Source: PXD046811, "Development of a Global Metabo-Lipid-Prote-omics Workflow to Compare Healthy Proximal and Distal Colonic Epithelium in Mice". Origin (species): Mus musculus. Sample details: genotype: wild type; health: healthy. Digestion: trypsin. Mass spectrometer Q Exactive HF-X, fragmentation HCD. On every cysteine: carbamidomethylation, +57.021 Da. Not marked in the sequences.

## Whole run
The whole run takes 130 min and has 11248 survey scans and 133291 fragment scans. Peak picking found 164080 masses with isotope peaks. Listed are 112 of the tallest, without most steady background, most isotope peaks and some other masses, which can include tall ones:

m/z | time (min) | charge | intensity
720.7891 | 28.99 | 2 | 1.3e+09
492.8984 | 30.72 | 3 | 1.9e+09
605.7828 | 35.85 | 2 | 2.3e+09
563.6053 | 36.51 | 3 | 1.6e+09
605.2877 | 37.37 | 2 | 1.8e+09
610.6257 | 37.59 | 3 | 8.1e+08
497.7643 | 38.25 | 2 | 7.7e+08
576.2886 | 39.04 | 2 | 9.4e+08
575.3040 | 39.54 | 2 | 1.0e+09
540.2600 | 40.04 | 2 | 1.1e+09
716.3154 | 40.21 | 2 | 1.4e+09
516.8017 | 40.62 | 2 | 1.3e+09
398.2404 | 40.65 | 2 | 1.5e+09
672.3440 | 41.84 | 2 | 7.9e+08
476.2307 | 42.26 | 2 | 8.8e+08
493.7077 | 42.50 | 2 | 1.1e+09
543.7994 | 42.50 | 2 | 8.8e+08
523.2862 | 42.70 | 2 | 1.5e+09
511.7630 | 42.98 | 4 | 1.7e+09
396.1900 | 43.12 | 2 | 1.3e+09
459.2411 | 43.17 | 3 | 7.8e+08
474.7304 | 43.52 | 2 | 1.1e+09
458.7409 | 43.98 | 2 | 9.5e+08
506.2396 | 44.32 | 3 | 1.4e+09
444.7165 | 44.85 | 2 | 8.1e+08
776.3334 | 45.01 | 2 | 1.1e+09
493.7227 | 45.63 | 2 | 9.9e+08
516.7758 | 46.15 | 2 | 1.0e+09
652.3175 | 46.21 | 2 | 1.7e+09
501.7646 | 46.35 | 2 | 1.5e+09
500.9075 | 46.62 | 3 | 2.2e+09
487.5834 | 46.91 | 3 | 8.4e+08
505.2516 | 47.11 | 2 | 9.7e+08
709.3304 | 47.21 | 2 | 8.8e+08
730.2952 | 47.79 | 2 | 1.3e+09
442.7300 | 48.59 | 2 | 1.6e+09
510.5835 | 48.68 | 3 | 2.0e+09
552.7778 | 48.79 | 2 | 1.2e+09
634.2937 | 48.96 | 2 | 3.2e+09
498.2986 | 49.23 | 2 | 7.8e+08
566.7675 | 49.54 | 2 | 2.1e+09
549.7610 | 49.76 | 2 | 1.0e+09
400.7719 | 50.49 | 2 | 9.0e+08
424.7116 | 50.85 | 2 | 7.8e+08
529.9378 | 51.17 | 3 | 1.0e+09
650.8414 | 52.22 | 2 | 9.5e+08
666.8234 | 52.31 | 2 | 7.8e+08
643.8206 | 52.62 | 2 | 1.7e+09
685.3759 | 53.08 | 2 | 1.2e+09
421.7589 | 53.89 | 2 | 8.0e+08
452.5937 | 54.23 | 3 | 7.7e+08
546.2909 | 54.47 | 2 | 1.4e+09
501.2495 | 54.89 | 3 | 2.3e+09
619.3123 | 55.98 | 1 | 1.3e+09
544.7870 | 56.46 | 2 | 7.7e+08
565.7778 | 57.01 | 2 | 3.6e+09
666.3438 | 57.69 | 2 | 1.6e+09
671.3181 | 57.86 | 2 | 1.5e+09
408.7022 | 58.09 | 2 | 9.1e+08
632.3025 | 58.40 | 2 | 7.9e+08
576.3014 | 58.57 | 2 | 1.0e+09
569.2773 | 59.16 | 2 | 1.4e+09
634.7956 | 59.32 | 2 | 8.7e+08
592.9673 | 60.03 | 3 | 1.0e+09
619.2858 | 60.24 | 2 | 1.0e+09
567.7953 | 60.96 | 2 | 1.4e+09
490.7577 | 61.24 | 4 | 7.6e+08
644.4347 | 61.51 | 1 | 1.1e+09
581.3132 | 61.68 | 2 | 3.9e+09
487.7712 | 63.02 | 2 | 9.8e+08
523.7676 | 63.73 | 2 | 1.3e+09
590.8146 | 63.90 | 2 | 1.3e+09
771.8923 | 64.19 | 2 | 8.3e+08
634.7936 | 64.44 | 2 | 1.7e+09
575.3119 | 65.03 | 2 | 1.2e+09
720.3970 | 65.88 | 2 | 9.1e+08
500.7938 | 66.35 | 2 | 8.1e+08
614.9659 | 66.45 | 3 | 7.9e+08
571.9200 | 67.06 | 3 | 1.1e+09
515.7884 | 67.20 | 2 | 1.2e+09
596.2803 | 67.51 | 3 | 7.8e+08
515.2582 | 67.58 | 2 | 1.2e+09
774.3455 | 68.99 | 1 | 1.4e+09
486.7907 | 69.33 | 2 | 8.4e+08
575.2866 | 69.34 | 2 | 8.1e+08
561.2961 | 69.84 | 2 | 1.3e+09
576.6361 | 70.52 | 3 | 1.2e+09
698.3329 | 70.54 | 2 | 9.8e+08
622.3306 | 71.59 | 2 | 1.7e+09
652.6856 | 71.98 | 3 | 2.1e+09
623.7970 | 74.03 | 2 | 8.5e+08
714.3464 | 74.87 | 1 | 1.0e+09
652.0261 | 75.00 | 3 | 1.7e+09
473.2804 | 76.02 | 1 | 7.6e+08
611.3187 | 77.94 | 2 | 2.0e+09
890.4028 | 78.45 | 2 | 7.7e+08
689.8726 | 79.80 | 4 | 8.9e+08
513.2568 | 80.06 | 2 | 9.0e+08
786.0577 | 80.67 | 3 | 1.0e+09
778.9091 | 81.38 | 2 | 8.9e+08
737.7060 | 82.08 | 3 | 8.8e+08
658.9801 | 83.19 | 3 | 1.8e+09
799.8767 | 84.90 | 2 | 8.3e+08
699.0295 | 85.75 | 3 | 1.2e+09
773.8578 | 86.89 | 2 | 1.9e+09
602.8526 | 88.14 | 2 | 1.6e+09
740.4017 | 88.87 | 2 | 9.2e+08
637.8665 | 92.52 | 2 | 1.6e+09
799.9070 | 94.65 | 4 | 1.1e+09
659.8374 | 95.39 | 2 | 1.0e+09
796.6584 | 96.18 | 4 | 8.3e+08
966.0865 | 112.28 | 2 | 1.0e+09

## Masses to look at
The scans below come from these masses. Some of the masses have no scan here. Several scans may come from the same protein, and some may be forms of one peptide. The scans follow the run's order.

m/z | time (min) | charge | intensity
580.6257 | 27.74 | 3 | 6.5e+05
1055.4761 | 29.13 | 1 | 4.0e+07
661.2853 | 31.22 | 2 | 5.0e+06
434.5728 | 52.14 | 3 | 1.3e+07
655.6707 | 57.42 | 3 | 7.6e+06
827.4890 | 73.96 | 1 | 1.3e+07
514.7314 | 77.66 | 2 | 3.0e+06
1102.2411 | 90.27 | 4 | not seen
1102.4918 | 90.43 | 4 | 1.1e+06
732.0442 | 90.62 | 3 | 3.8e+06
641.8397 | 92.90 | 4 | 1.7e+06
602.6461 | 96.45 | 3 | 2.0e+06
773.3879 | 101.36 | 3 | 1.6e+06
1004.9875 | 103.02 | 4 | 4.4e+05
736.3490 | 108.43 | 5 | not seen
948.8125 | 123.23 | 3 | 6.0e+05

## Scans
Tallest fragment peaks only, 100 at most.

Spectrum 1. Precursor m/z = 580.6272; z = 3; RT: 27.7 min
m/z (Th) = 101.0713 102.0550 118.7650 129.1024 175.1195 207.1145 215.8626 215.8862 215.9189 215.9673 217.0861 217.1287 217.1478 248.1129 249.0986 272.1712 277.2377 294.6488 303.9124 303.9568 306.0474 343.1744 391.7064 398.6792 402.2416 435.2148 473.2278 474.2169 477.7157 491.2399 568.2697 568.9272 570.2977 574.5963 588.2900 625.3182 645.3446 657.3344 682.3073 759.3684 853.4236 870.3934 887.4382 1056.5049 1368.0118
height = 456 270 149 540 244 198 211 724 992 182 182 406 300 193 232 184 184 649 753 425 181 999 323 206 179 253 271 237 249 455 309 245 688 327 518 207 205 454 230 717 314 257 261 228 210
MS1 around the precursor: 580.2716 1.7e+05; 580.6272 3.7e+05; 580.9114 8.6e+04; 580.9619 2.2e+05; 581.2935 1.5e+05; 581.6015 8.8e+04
Putative peptide: QHPQPPPAQNQN[Deamidated]QVR (confidence 0.80); else QHPQPPPAQNQ[Deamidated]NQVR (confidence 0.10); else QHPQPPPAQN[Deamidated]QNQVR (confidence 0.05)
From: Zyxin (Zyx, Q62523)
Peaks accounted for, taking the likeliest candidate: 101.07: a1 | 175.12: y1 | 248.11: b2-18 | 249.10: b2-17 | 294.65: b5^2 | 343.17: b6^2 | 391.71: b7^2 | 402.24: y3 | 473.23: b4-18 | 474.22: b4-17 | 491.24: b4 | 568.27: y10-17^2 | 588.29: b5 | 625.32: y11^2 | 759.37: y6 | 853.42: b8 | 870.39: y7-17 | 887.44: y7

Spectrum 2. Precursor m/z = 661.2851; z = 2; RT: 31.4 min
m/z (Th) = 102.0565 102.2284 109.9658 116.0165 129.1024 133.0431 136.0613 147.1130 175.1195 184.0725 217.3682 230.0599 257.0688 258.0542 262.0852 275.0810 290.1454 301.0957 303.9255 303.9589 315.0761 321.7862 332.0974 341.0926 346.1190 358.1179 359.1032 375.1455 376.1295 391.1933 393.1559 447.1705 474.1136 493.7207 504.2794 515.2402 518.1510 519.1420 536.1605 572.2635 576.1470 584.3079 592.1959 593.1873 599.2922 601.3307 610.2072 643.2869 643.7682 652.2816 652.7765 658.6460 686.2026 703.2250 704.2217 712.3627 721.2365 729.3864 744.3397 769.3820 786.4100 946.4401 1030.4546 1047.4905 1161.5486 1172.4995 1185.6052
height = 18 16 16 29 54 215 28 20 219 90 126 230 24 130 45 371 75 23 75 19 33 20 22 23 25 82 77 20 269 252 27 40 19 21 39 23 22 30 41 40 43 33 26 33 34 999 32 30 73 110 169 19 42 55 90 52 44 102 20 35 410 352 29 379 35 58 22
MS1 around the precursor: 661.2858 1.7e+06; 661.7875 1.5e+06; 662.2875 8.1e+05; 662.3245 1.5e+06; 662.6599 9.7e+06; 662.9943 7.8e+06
Putative peptide: CNTCGQPITDR (confidence 0.99)
From: Zyxin (Zyx, Q62523)
Peaks accounted for: 133.04: a1 | 175.12: y1 | 257.07: b2-18 | 258.05: b2-17 | 262.09: internal TC | 275.08: b2 | 290.15: y2 | 346.12: internal CGQ | 358.12: b3-18 | 359.10: b3-17 | 376.13: b3 | 391.19: y3 | 504.28: y4 | 515.24: y9-18^2 | 518.15: b4-18 | 536.16: b4 | 572.26: y10-18^2 | 576.15: b5-17 | 584.31: y5-17 | 593.19: b5 | 601.33: y5 | 652.28: p-18^2 | 652.78: p-17^2 | 703.23: b6-18 | 704.22: b6-17 | 712.36: y6-17 | 721.24: b6 | 729.39: y6 | 769.38: y7-17 | 786.41: y7 | 946.44: y8 | 1030.45: y9-17 | 1047.49: y9

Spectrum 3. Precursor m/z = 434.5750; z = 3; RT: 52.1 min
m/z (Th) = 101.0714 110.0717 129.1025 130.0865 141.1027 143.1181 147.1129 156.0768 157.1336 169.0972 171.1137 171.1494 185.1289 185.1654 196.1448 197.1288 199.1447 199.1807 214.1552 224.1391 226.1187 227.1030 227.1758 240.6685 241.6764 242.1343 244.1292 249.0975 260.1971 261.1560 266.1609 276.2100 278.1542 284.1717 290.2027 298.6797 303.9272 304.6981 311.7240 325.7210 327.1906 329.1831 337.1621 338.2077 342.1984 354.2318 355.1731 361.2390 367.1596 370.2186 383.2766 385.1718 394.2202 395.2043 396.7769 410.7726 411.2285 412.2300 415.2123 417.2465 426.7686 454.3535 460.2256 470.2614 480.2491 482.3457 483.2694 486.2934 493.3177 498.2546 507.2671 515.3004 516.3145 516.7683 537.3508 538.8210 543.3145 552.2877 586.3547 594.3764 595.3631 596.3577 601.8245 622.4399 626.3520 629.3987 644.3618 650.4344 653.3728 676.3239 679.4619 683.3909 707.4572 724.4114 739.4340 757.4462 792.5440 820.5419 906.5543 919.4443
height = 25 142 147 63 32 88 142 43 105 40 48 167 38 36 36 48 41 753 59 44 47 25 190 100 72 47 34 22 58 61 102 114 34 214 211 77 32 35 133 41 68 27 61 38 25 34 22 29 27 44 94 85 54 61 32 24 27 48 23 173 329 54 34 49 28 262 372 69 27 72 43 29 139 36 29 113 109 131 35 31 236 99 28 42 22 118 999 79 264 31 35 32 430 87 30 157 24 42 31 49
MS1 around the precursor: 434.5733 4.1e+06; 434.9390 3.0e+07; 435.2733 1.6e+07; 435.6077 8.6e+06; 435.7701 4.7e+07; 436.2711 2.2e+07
Putative peptide: VVALDKNFHMK (confidence 0.90)
From: Zyxin (Zyx, Q62523)
Peaks accounted for: 110.07: imm. H | 129.10: y1-18 | 130.09: y1-17 | 147.11: y1 | 171.15: a2 | 199.14: b2 | 278.15: y2 | 415.21: y3 | 460.23: y7^2 | 516.77: y8^2 | 552.29: y9^2 | 601.82: y10^2 | 676.32: y5 | 919.44: y7
Likely co-fragmented peptide: LLRVPAGLAQHK (3+, m/z 434.94): 227.18: b2 | 284.17: y2 | 383.28: b3 | 412.23: y3 | 482.35: b4 | 483.27: y4 | 650.43: b6 | 653.37: y6 | 707.46: b7 | 724.41: y7 | 820.54: b8

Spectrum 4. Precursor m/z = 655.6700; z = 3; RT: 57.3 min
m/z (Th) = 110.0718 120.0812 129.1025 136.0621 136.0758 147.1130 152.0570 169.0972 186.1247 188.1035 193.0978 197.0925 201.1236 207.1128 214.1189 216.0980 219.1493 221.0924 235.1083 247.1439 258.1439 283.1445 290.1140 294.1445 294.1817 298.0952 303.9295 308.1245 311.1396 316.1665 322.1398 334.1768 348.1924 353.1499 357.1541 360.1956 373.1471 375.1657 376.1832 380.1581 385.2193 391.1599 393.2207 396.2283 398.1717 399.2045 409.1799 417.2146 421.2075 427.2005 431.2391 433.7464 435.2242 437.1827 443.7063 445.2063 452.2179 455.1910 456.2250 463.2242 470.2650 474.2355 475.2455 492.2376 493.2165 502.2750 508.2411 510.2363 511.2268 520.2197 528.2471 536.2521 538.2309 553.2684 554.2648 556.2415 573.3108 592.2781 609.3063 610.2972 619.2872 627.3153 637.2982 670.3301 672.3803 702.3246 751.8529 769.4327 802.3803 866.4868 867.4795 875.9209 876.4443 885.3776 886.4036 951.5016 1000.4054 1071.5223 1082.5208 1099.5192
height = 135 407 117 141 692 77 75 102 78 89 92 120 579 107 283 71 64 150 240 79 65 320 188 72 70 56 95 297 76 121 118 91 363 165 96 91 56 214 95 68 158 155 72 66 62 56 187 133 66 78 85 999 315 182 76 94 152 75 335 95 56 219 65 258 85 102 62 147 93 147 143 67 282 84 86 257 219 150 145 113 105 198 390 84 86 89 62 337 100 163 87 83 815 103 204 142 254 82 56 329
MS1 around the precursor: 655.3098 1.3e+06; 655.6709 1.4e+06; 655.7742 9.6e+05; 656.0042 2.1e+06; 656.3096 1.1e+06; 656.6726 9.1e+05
Putative peptide: VNPFRPGDSEPPVAAGAQR (confidence 0.90)
From: Zyxin (Zyx, Q62523)
Peaks accounted for: 120.08: imm. F | 186.12: a2 | 197.09: b2-17 | 214.12: b2 | 294.14: b3-17 | 294.18: internal PPV | 385.22: y8^2 | 431.24: y4 | 433.75: y9^2 | 502.28: y5 | 573.31: y6 | 670.33: internal PFRPGD | 672.38: y7 | 769.43: y8 | 866.49: y9 | 876.44: y17^2 | 1071.52: a10 | 1099.52: b10

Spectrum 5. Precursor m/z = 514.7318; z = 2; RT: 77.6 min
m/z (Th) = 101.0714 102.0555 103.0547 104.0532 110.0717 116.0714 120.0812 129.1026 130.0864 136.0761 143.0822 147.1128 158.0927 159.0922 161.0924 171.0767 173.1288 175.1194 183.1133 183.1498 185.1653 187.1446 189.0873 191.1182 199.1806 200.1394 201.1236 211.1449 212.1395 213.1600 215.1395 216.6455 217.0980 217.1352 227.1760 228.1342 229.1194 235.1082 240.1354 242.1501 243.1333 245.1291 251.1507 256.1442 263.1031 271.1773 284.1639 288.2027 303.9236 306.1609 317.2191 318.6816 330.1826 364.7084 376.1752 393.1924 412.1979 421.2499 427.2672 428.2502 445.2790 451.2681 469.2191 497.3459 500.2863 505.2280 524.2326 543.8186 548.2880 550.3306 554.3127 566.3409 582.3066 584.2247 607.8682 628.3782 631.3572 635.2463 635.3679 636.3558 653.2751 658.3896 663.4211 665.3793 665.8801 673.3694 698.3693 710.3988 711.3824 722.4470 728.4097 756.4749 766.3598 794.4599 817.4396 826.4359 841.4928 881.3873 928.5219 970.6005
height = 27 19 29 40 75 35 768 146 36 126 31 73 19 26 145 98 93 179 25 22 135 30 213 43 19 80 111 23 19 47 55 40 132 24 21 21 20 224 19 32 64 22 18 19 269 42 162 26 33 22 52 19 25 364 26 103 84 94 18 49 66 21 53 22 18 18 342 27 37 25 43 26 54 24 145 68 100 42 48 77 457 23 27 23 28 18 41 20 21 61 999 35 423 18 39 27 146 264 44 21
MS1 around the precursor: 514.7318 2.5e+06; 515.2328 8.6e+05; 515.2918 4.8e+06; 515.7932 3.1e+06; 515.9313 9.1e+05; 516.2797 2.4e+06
Putative peptide: FDIEMSMR (confidence 0.99)
From: Neurolysin, mitochondrial (Nln, Q91YP2)
Peaks accounted for: 102.06: imm. E | 104.05: imm. M | 120.08: imm. F | 158.09: y1-17 | 175.12: y1 | 235.11: a2 | 263.10: b2 | 306.16: y2 | 393.19: y3 | 505.23: b4 | 524.23: y4 | 653.28: y5 | 766.36: y6 | 881.39: y7
Likely co-fragmented peptide: TSLPWQGLK (2+, m/z 515.29): 147.11: y1 | 189.09: b2 | 317.22: y3 | 445.28: y4 | 631.36: y5 | 728.41: y6 | 841.49: y7 | 928.52: y8

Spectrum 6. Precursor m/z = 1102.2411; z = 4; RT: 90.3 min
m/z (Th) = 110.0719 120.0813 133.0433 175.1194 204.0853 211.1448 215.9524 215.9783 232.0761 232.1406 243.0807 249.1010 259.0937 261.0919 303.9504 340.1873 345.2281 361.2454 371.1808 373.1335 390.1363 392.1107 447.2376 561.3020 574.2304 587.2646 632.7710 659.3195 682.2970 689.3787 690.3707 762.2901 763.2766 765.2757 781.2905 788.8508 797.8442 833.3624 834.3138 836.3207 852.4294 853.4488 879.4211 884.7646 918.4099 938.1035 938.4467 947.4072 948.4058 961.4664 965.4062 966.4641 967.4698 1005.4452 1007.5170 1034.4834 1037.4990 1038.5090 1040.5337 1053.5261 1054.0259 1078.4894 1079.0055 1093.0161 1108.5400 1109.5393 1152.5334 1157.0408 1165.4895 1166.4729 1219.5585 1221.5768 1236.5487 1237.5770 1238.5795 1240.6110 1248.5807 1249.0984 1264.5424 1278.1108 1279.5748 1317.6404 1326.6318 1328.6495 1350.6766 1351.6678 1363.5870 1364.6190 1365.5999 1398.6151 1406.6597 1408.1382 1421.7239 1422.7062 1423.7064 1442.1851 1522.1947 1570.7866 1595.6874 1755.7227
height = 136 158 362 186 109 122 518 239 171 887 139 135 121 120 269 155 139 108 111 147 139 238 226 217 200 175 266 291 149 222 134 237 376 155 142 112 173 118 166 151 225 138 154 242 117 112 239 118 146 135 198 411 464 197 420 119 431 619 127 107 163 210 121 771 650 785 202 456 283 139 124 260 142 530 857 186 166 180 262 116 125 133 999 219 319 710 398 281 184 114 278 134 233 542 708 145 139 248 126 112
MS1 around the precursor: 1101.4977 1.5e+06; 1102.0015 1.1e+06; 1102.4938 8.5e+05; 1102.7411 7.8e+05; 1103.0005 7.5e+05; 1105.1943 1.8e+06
Putative peptide: AYHPQCFTCVVCACPLEGTSFIVDQANQPHCVPDYHK (confidence 0.90)
From: Zyxin (Zyx, Q62523)
Peaks accounted for: 110.07: imm. H | 120.08: imm. F | 133.04: imm. C(cam) | 340.19: internal PLE | 371.18: y6-17^2 | 392.11: internal CAC | 447.24: y3 | 574.23: b9-18^2 | 632.77: b10^2 | 659.32: y5 | 682.30: b11^2 | 788.85: y13-17^2 | 797.84: b13^2 | 884.76: y23^3 | 918.41: y7 | 938.10: y24^3 | 1005.45: b8 | 1034.48: y17^2 | 1152.53: y9 | 1157.04: y20^2 | 1221.58: y21^2 | 1264.54: b10 | 1278.11: y22^2 | 1317.64: y23-18^2 | 1326.63: y23^2 | 1363.59: b11 | 1398.62: b24-17^2 | 1406.66: y24^2 | 1442.19: y25^2 | 1522.19: y26^2
Likely co-fragmented peptide: EMEENFALEAANYQDTIGR (2+, m/z 1100.99): 175.12: y1 | 232.14: y2 | 261.09: b2 | 345.23: y3 | 390.14: b3 | 561.30: y5 | 852.43: y7 | 966.46: y8 | 1108.54: y10 | 1350.68: y12 | 1755.72: b15

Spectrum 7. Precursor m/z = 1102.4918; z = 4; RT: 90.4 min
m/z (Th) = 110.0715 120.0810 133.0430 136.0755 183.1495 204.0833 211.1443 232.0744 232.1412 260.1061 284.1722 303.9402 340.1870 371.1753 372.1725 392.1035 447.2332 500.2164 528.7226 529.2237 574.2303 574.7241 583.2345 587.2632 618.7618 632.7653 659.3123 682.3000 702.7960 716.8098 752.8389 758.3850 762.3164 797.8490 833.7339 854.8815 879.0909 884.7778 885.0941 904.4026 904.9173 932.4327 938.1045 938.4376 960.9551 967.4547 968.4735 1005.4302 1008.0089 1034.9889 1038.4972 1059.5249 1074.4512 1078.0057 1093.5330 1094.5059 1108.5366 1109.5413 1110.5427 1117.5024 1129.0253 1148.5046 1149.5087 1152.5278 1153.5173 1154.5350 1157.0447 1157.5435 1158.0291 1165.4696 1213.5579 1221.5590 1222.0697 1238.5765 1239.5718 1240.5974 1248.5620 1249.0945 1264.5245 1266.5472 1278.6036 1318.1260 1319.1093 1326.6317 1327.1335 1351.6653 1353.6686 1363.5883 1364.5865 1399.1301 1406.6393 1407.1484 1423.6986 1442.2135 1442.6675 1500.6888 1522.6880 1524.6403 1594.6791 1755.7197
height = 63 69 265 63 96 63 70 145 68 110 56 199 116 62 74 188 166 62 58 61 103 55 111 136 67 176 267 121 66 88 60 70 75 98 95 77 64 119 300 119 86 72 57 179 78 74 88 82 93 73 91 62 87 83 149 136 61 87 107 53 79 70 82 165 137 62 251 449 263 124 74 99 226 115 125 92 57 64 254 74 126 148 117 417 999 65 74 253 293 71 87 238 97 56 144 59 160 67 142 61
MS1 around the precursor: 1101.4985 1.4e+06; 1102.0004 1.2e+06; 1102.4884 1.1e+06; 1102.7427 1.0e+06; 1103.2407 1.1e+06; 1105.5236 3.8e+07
Against scan 6, this peptide measures about 1.00 Da heavier. The peaks in common include scan 6's b10, b10^2, b11, b11^2, b13^2, y3, y5 and y9. Moved by the same mass, divided by the ion's charge: scan 6's y17^2 to 1034.99, y20^2 to 1157.54, y21^2 to 1222.07, y22^2 to 1278.60, y23^2 to 1327.13.
Putative peptide: AYHPQCFTCVVCACPLEGTSFIVDQAN[Deamidated]QPHCVPDYHK (confidence 0.65); else AYHPQCFTCVVCACPLEGTSFIVDQANQ[Deamidated]PHCVPDYHK (confidence 0.15); else AYHPQCFTCVVCACPLEGTSFIVDQ[Deamidated]ANQPHCVPDYHK (confidence 0.10)
From: Zyxin (Zyx, Q62523)
Peaks accounted for, taking the likeliest candidate: 110.07: imm. H | 120.08: imm. F | 133.04: imm. C(cam) | 136.08: imm. Y | 183.15: internal PL-28 | 204.08: internal CA-28 | 211.14: internal PL | 232.07: internal CA | 260.11: internal CV | 284.17: y2 | 340.19: internal PLE | 371.18: y6-17^2 | 372.17: b3 | 447.23: y3 | 574.23: b9-18^2 | 574.72: b9-17^2 | 583.23: b9^2 | 632.77: b10^2 | 659.31: y5 | 682.30: b11^2 | 758.39: y6 | 762.32: b12^2 | 797.85: b13^2 | 885.09: y23^3 | 904.92: y15^2 | 938.44: y24^3 | 1005.43: b8 | 1034.99: y17^2 | 1129.03: y19^2 | 1148.50: y20-18^2 | 1152.53: y9 | 1157.54: y20^2 | 1165.47: b9 | 1213.56: y21-17^2 | 1222.07: y21^2 | 1264.52: b10 | 1278.60: y22^2 | 1318.13: y23-18^2 | 1327.13: y23^2 | 1363.59: b11 | 1364.59: b11 iso1 | 1407.15: y24^2 | 1442.67: y25^2 | 1522.69: y26^2 | 1594.68: b13

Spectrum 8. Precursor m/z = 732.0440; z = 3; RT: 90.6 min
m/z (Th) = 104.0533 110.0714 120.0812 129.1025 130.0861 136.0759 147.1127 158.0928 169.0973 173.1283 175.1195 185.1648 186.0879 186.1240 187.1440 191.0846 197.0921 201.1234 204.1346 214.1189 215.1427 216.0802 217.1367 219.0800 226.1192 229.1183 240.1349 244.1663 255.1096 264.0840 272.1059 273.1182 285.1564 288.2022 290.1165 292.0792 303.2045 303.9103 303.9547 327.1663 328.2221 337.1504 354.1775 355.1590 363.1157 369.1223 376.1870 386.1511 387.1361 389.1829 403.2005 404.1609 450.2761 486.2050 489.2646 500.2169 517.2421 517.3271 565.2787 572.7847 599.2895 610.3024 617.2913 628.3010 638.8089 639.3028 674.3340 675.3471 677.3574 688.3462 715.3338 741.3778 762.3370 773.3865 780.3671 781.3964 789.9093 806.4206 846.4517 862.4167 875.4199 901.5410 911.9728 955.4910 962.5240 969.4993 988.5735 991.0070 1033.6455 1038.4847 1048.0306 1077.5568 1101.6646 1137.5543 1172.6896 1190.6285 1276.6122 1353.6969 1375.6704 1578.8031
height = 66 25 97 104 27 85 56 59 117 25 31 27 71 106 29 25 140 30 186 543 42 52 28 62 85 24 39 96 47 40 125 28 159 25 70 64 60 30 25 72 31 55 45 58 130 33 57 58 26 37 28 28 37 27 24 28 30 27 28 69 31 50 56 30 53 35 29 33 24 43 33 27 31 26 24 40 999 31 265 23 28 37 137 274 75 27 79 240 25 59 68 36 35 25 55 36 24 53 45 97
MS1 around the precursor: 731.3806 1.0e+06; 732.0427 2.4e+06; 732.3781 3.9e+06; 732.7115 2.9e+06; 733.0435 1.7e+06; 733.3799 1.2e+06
Putative peptide: VNASMLPQYIDRPVCFVGK (confidence 0.99)
From: Replication protein A 14 kDa subunit (Rpa3, Q9CQ71)
Peaks accounted for: 104.05: imm. M | 120.08: imm. F | 129.10: y1-18 | 130.09: y1-17 | 136.08: imm. Y | 147.11: y1 | 158.09: internal NA-28 | 186.09: internal NA | 186.12: a2 | 191.08: internal SM-28 | 197.09: b2-17 | 201.12: internal ID-28 | 204.13: y2 | 214.12: b2 | 219.08: internal SM | 226.12: internal PQ | 229.12: internal ID | 255.11: internal NAS-18 | 272.11: internal ASM-18 | 273.12: internal NAS | 285.16: b3 | 290.12: internal ASM | 303.20: y3 | 354.18: b4-18 | 355.16: b4-17 | 389.18: internal PQY | 403.20: internal ASML | 404.16: internal NASM | 450.28: y4 | 486.21: b5-17 | 599.29: b6-17 | 610.30: y5 | 617.29: internal PQYID | 677.36: y11^2 | 741.38: y12^2 | 781.40: y13-17^2 | 789.91: y13^2 | 806.42: y7 | 846.45: y14^2 | 911.97: y15^2 | 955.49: y16^2 | 962.52: y8 | 991.01: y17^2 | 1048.03: y18^2 | 1077.56: y9 | 1190.63: y10 | 1353.70: y11 | 1578.80: y13
Likely co-fragmented peptide: CMALSTAILVGEAK (2+, m/z 732.39): 292.08: b2 | 363.12: b3 | 901.54: y9 | 988.57: y10 | 1172.69: y12

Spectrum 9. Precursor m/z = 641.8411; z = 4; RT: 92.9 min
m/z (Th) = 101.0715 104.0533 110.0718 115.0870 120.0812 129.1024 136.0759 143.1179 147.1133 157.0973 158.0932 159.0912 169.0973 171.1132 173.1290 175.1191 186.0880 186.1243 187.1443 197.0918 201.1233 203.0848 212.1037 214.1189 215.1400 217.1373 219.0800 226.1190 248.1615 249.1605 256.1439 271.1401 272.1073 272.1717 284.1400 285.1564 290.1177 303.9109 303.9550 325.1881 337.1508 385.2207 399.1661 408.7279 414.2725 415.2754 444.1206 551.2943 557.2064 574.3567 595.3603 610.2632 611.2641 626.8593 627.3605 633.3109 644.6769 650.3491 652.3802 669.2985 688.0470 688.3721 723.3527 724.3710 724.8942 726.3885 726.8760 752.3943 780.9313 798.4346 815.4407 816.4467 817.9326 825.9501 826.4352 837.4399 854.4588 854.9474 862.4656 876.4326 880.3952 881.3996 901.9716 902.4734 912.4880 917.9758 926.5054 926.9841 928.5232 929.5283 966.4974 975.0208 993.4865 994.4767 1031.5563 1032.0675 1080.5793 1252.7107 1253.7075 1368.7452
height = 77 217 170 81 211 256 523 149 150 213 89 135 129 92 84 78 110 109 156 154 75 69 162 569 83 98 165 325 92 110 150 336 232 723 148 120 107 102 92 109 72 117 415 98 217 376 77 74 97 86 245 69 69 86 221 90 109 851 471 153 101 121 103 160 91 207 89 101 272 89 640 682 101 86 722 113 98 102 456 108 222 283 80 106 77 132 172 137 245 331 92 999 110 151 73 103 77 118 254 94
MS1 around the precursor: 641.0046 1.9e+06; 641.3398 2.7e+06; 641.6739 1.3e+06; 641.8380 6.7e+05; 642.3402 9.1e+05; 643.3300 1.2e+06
Compared with scan 8, the neutral mass is about 370.23 Da heavier. Recurring here: scan 8's b2, b3 and y1. Shifted by that mass, divided by the ion's charge: scan 8's y2 to 574.36 (y5 here), y11^2 to 862.47 (y14^2 here), y13^2 to 975.02 (y16^2 here), y14^2 to 1031.56 (y17^2 here).
Putative peptide: VNASMLPQYIDRPVCFVGKLEK (confidence 0.90)
From: Replication protein A 14 kDa subunit (Rpa3, Q9CQ71)
Peaks accounted for: 101.07: imm. Q | 104.05: imm. M | 120.08: imm. F | 129.10: y1-18 | 136.08: imm. Y | 147.11: y1 | 186.12: a2 | 197.09: b2-17 | 214.12: b2 | 272.11: internal ASM-18 | 285.16: b3 | 290.12: internal ASM | 574.36: y5 | 650.35: y16^3 | 688.05: y17^3 | 780.93: y13^2 | 862.47: y14^2 | 917.98: y15-17^2 | 975.02: y16^2 | 1031.56: y17^2
Likely co-fragmented peptide: VGNPWDPNILYGPLHTK (3+, m/z 641.01): 157.10: b2 | 248.16: y2 | 271.14: b3 | 385.22: y3 | 595.36: y5 | 652.38: y6 | 669.30: b6 | 815.44: y7 | 880.40: b8 | 928.52: y8 | 993.49: b9 | 1252.71: y11

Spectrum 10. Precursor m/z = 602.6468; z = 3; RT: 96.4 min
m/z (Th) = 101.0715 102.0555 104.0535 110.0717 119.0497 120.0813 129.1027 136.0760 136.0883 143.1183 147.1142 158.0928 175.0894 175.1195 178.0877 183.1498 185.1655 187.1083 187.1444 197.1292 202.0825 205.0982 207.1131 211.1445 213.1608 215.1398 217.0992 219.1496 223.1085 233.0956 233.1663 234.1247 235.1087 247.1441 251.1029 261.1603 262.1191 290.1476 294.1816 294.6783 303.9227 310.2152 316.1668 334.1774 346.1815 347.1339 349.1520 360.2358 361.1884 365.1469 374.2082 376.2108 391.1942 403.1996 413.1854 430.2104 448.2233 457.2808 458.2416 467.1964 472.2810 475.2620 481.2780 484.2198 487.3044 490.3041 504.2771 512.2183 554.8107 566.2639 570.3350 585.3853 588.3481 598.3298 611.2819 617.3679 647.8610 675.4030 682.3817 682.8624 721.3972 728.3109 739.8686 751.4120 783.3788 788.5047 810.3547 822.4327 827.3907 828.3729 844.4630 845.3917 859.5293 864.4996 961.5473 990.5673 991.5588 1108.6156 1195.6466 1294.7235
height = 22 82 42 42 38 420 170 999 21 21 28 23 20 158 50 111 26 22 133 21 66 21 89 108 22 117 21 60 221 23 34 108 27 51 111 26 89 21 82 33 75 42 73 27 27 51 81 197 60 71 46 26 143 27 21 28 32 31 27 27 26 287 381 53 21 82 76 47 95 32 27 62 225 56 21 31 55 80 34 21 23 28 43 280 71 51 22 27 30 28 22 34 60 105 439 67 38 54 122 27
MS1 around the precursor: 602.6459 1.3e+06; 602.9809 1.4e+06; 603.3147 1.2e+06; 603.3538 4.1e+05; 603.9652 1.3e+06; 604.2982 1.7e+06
Putative peptide: YSNFVSFPLYLN[Deamidated]GKR (confidence 0.99)
From: Heat shock protein 75 kDa, mitochondrial (Trap1, Q9CQN1)
Peaks accounted for: 120.08: imm. F | 136.08: imm. Y | 158.09: y1-17 | 175.12: y1 | 183.15: internal PL-28 | 187.11: internal VS | 202.08: internal SN | 207.11: internal SF-28 | 211.14: internal PL | 217.10: internal SF-18 | 219.15: internal FV-28 | 223.11: a2 | 233.10: b2-18 | 234.12: internal NF-28 | 235.11: internal SF | 247.14: internal FV | 251.10: b2 | 262.12: internal NF | 294.68: y5^2 | 316.17: internal FVS-18 | 334.18: internal FVS | 347.13: b3-18 | 349.15: internal SNF | 360.24: y3 | 361.19: internal NFV | 365.15: b3 | 374.21: internal PLY | 376.21: y6^2 | 448.22: internal SNFV | 458.24: y4-17 | 475.26: y4 | 481.28: y8^2 | 484.22: a4 | 512.22: b4 | 554.81: y9^2 | 588.35: y5 | 598.33: y10^2 | 611.28: b5 | 647.86: y11^2 | 721.40: y12^2 | 751.41: y6 | 845.39: b7 | 864.50: y7 | 961.55: y8 | 1108.62: y9 | 1195.65: y10 | 1294.72: y11

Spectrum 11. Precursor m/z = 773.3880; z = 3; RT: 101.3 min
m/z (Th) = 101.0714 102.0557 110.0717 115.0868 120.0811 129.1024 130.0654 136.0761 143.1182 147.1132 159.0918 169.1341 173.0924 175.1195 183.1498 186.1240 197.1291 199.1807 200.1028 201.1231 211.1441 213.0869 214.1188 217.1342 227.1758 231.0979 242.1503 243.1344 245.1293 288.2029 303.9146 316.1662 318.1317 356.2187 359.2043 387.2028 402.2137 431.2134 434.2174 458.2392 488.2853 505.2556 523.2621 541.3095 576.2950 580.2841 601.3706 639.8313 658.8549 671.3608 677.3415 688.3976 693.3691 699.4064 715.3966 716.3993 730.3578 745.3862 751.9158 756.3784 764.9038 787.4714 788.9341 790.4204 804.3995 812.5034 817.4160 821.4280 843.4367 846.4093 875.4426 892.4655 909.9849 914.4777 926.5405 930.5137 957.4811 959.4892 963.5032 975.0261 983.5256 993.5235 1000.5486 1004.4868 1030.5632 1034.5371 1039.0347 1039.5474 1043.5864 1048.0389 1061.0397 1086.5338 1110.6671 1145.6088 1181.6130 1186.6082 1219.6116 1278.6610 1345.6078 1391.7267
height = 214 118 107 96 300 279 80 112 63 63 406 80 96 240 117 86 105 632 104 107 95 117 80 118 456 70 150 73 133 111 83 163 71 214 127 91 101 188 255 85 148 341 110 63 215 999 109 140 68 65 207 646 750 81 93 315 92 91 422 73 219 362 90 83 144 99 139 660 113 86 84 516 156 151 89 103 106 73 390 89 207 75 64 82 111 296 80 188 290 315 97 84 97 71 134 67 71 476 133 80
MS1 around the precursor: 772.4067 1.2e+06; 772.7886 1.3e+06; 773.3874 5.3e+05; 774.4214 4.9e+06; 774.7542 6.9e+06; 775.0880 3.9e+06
Putative peptide: IVDRMDLAGDSDGWVSLAELR (confidence 0.99)
From: Reticulocalbin-3 (Rcn3, Q8BH97)
Peaks accounted for: 102.06: imm. E | 159.09: imm. W | 175.12: y1 | 288.20: y2 | 488.29: y4 | 601.37: y5 | 671.36: y6-17 | 688.40: y6 | 730.36: b6 | 787.47: y7 | 843.44: b7 | 914.48: b8 | 1030.56: y9 | 1086.53: b10 | 1145.61: y10 | 1345.61: b13

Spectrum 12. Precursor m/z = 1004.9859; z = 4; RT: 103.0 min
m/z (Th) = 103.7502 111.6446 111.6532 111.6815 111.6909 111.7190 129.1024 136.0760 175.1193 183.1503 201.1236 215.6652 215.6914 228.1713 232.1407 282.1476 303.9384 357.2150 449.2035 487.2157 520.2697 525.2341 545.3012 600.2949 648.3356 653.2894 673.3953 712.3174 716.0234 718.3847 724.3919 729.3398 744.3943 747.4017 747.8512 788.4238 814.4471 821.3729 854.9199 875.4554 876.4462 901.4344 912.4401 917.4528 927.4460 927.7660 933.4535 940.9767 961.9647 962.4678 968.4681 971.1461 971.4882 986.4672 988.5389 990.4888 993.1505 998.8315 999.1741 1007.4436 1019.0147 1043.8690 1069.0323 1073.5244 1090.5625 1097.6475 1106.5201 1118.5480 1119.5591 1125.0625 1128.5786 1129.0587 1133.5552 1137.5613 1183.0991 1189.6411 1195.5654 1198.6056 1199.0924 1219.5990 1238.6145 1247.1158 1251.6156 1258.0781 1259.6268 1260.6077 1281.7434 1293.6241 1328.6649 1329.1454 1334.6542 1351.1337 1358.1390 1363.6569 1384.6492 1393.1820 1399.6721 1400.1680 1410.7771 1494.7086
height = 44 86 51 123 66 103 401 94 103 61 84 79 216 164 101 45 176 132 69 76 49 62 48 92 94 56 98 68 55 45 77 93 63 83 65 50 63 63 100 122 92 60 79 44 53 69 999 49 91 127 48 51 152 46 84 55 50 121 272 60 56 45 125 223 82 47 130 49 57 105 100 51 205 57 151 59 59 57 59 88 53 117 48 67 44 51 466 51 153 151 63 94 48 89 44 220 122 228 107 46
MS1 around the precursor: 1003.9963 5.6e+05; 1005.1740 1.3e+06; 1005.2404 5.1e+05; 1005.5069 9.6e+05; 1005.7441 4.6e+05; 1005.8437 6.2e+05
Putative peptide: LDGSEVGYWVLPPSQDQPLVEANHLLHESDTDKDGR (confidence 0.90)
From: Reticulocalbin-3 (Rcn3, Q8BH97)
Peaks accounted for: 136.08: imm. Y | 175.12: y1 | 201.12: a2 | 232.14: y2 | 282.15: internal PPS | 449.20: internal EVGY | 525.23: internal PPSQD | 653.29: internal PPSQDQ | 716.02: y19^3 | 821.37: b8 | 933.45: y25^3 | 968.47: y17^2 | 971.15: y26^3 | 971.49: y26^3 iso1 | 999.17: b27^3 | 1007.44: b9 | 1073.52: y19^2 | 1106.52: b10 | 1129.06: y20-17^2 | 1137.56: y20^2 | 1219.60: b11 | 1293.62: y23-18^2 | 1351.13: y24^2 | 1399.67: y25^2 | 1400.17: y25^2 iso1
Likely co-fragmented peptide: VKEYQVETIVDTLCTNMLSDKEQLR (3+, m/z 1004.84): 228.17: b2 | 357.22: b3 | 545.30: y4 | 648.34: b5 | 747.40: b6 | 788.42: y6 | 875.46: y7 | 876.45: b7 | 988.54: y8 | 1189.64: b10 | 1494.71: y12

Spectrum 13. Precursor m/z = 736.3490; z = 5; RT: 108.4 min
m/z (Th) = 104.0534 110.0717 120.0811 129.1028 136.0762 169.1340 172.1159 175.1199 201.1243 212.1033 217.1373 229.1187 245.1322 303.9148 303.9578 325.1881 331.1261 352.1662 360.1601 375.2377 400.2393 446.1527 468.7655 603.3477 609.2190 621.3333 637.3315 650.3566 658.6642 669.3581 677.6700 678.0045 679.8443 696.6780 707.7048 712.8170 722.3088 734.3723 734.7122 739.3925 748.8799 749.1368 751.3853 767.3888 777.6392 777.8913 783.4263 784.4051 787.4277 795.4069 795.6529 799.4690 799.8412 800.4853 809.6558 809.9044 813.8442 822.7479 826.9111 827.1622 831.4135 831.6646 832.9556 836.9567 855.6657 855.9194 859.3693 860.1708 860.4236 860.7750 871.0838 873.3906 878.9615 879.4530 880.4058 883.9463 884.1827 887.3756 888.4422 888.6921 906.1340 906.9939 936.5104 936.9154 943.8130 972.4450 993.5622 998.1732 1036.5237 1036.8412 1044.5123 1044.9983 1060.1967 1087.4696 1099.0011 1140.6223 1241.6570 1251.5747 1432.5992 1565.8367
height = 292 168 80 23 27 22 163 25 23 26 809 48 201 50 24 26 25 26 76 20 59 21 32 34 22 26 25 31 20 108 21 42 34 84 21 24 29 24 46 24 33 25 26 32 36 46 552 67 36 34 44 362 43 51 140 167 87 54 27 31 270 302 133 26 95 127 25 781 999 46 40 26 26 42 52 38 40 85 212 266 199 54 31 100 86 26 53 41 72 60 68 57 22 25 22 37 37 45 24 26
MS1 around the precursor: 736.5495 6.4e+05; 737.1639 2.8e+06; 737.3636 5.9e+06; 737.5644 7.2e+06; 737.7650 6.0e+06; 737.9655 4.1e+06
Putative peptide: GFFLGCGFNSAGMMLGGGCGQELAHWIVHGRPEK (confidence 0.60)
From: Sarcosine dehydrogenase, mitochondrial (Sardh, Q99LB7), if the peptide is right
Peaks accounted for: 104.05: imm. M | 110.07: imm. H | 120.08: imm. F | 129.10: y1-18 | 352.17: b3 | 621.33: y10-17^2 | 658.66: y17^3 | 677.67: y18^3 | 678.00: y18^3 iso1 | 696.68: y19^3 | 734.37: y20^3 | 734.71: y20^3 iso1 | 878.96: y15^2 | 1044.51: y19^2 | 1087.47: b10 | 1241.66: y10-17
Likely co-fragmented peptide: MLDSGADYLHLDVMDGHFVPNITFGHPVVESLR (5+, m/z 737.16): 175.12: y1 | 245.13: b2 | 360.16: b3 | 375.24: y3 | 603.35: y5 | 799.47: y7 | 1140.62: y10 | 1565.84: y14

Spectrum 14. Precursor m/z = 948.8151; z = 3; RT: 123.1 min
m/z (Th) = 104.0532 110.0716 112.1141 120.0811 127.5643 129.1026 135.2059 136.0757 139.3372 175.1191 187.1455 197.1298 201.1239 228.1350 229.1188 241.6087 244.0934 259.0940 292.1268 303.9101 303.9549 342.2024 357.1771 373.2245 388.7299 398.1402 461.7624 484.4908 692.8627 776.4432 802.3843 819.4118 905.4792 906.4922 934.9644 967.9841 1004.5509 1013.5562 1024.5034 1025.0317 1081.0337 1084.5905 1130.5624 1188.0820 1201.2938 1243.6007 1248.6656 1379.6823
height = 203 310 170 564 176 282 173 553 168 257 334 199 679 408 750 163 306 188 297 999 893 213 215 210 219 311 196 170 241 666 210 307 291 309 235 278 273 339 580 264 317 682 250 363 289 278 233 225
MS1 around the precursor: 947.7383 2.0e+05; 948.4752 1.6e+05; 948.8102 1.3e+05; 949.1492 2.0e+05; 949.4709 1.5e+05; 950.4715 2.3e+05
Putative peptide: DILQDVLDADLSN[Deamidated]EAFPFSTHQLVR (confidence 0.75)
From: Sarcosine dehydrogenase, mitochondrial (Sardh, Q99LB7), if the peptide is right
Peaks accounted for: 110.07: imm. H | 120.08: imm. F | 175.12: y1 | 201.12: a2 | 229.12: b2 | 342.20: b3 | 357.18: internal LQD | 1081.03: y19^2 | 1084.59: y9 | 1130.56: y20^2 | 1188.08: y21^2 | 1243.60: y22-17^2

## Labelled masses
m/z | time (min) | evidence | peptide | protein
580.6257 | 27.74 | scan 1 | QHPQPPPAQNQN[Deamidated]QVR (site uncertain) | Zyx
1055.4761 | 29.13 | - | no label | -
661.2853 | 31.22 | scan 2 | CNTCGQPITDR | Zyx
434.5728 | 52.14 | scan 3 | VVALDKNFHMK | Zyx
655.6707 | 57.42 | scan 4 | VNPFRPGDSEPPVAAGAQR | Zyx
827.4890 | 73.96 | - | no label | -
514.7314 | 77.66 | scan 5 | FDIEMSMR | Nln
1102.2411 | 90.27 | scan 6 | AYHPQCFTCVVCACPLEGTSFIVDQANQPHCVPDYHK | Zyx
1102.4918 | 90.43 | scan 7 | AYHPQCFTCVVCACPLEGTSFIVDQAN[Deamidated]QPHCVPDYHK (site uncertain) | Zyx
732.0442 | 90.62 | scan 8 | VNASMLPQYIDRPVCFVGK | Rpa3
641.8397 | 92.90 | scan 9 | VNASMLPQYIDRPVCFVGKLEK | Rpa3
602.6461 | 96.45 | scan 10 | YSNFVSFPLYLN[Deamidated]GKR | Trap1
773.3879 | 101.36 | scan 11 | IVDRMDLAGDSDGWVSLAELR | Rcn3
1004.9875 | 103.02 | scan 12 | LDGSEVGYWVLPPSQDQPLVEANHLLHESDTDKDGR | Rcn3
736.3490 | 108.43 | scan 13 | GFFLGCGFNSAGMMLGGGCGQELAHWIVHGRPEK (uncertain) | Sardh, if the peptide is right
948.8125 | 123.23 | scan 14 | DILQDVLDADLSN[Deamidated]EAFPFSTHQLVR (uncertain) | Sardh, if the peptide is right

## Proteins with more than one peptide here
- Scans 1, 2, 3, 4, 6 and 7: 5 peptides of Zyxin (Zyx, Q62523). These scans cover residues 36-54, 321-335, 436-446, 454-490 and 515-525 of its 564 residues.
- Scans 8 and 9: 2 peptides of Replication protein A 14 kDa subunit (Rpa3, Q9CQ71). These scans cover residues 12-33 of its 121 residues.
- Scans 11 and 12: 2 peptides of Reticulocalbin-3 (Rcn3, Q8BH97). These scans cover residues 83-103 and 261-296 of its 328 residues.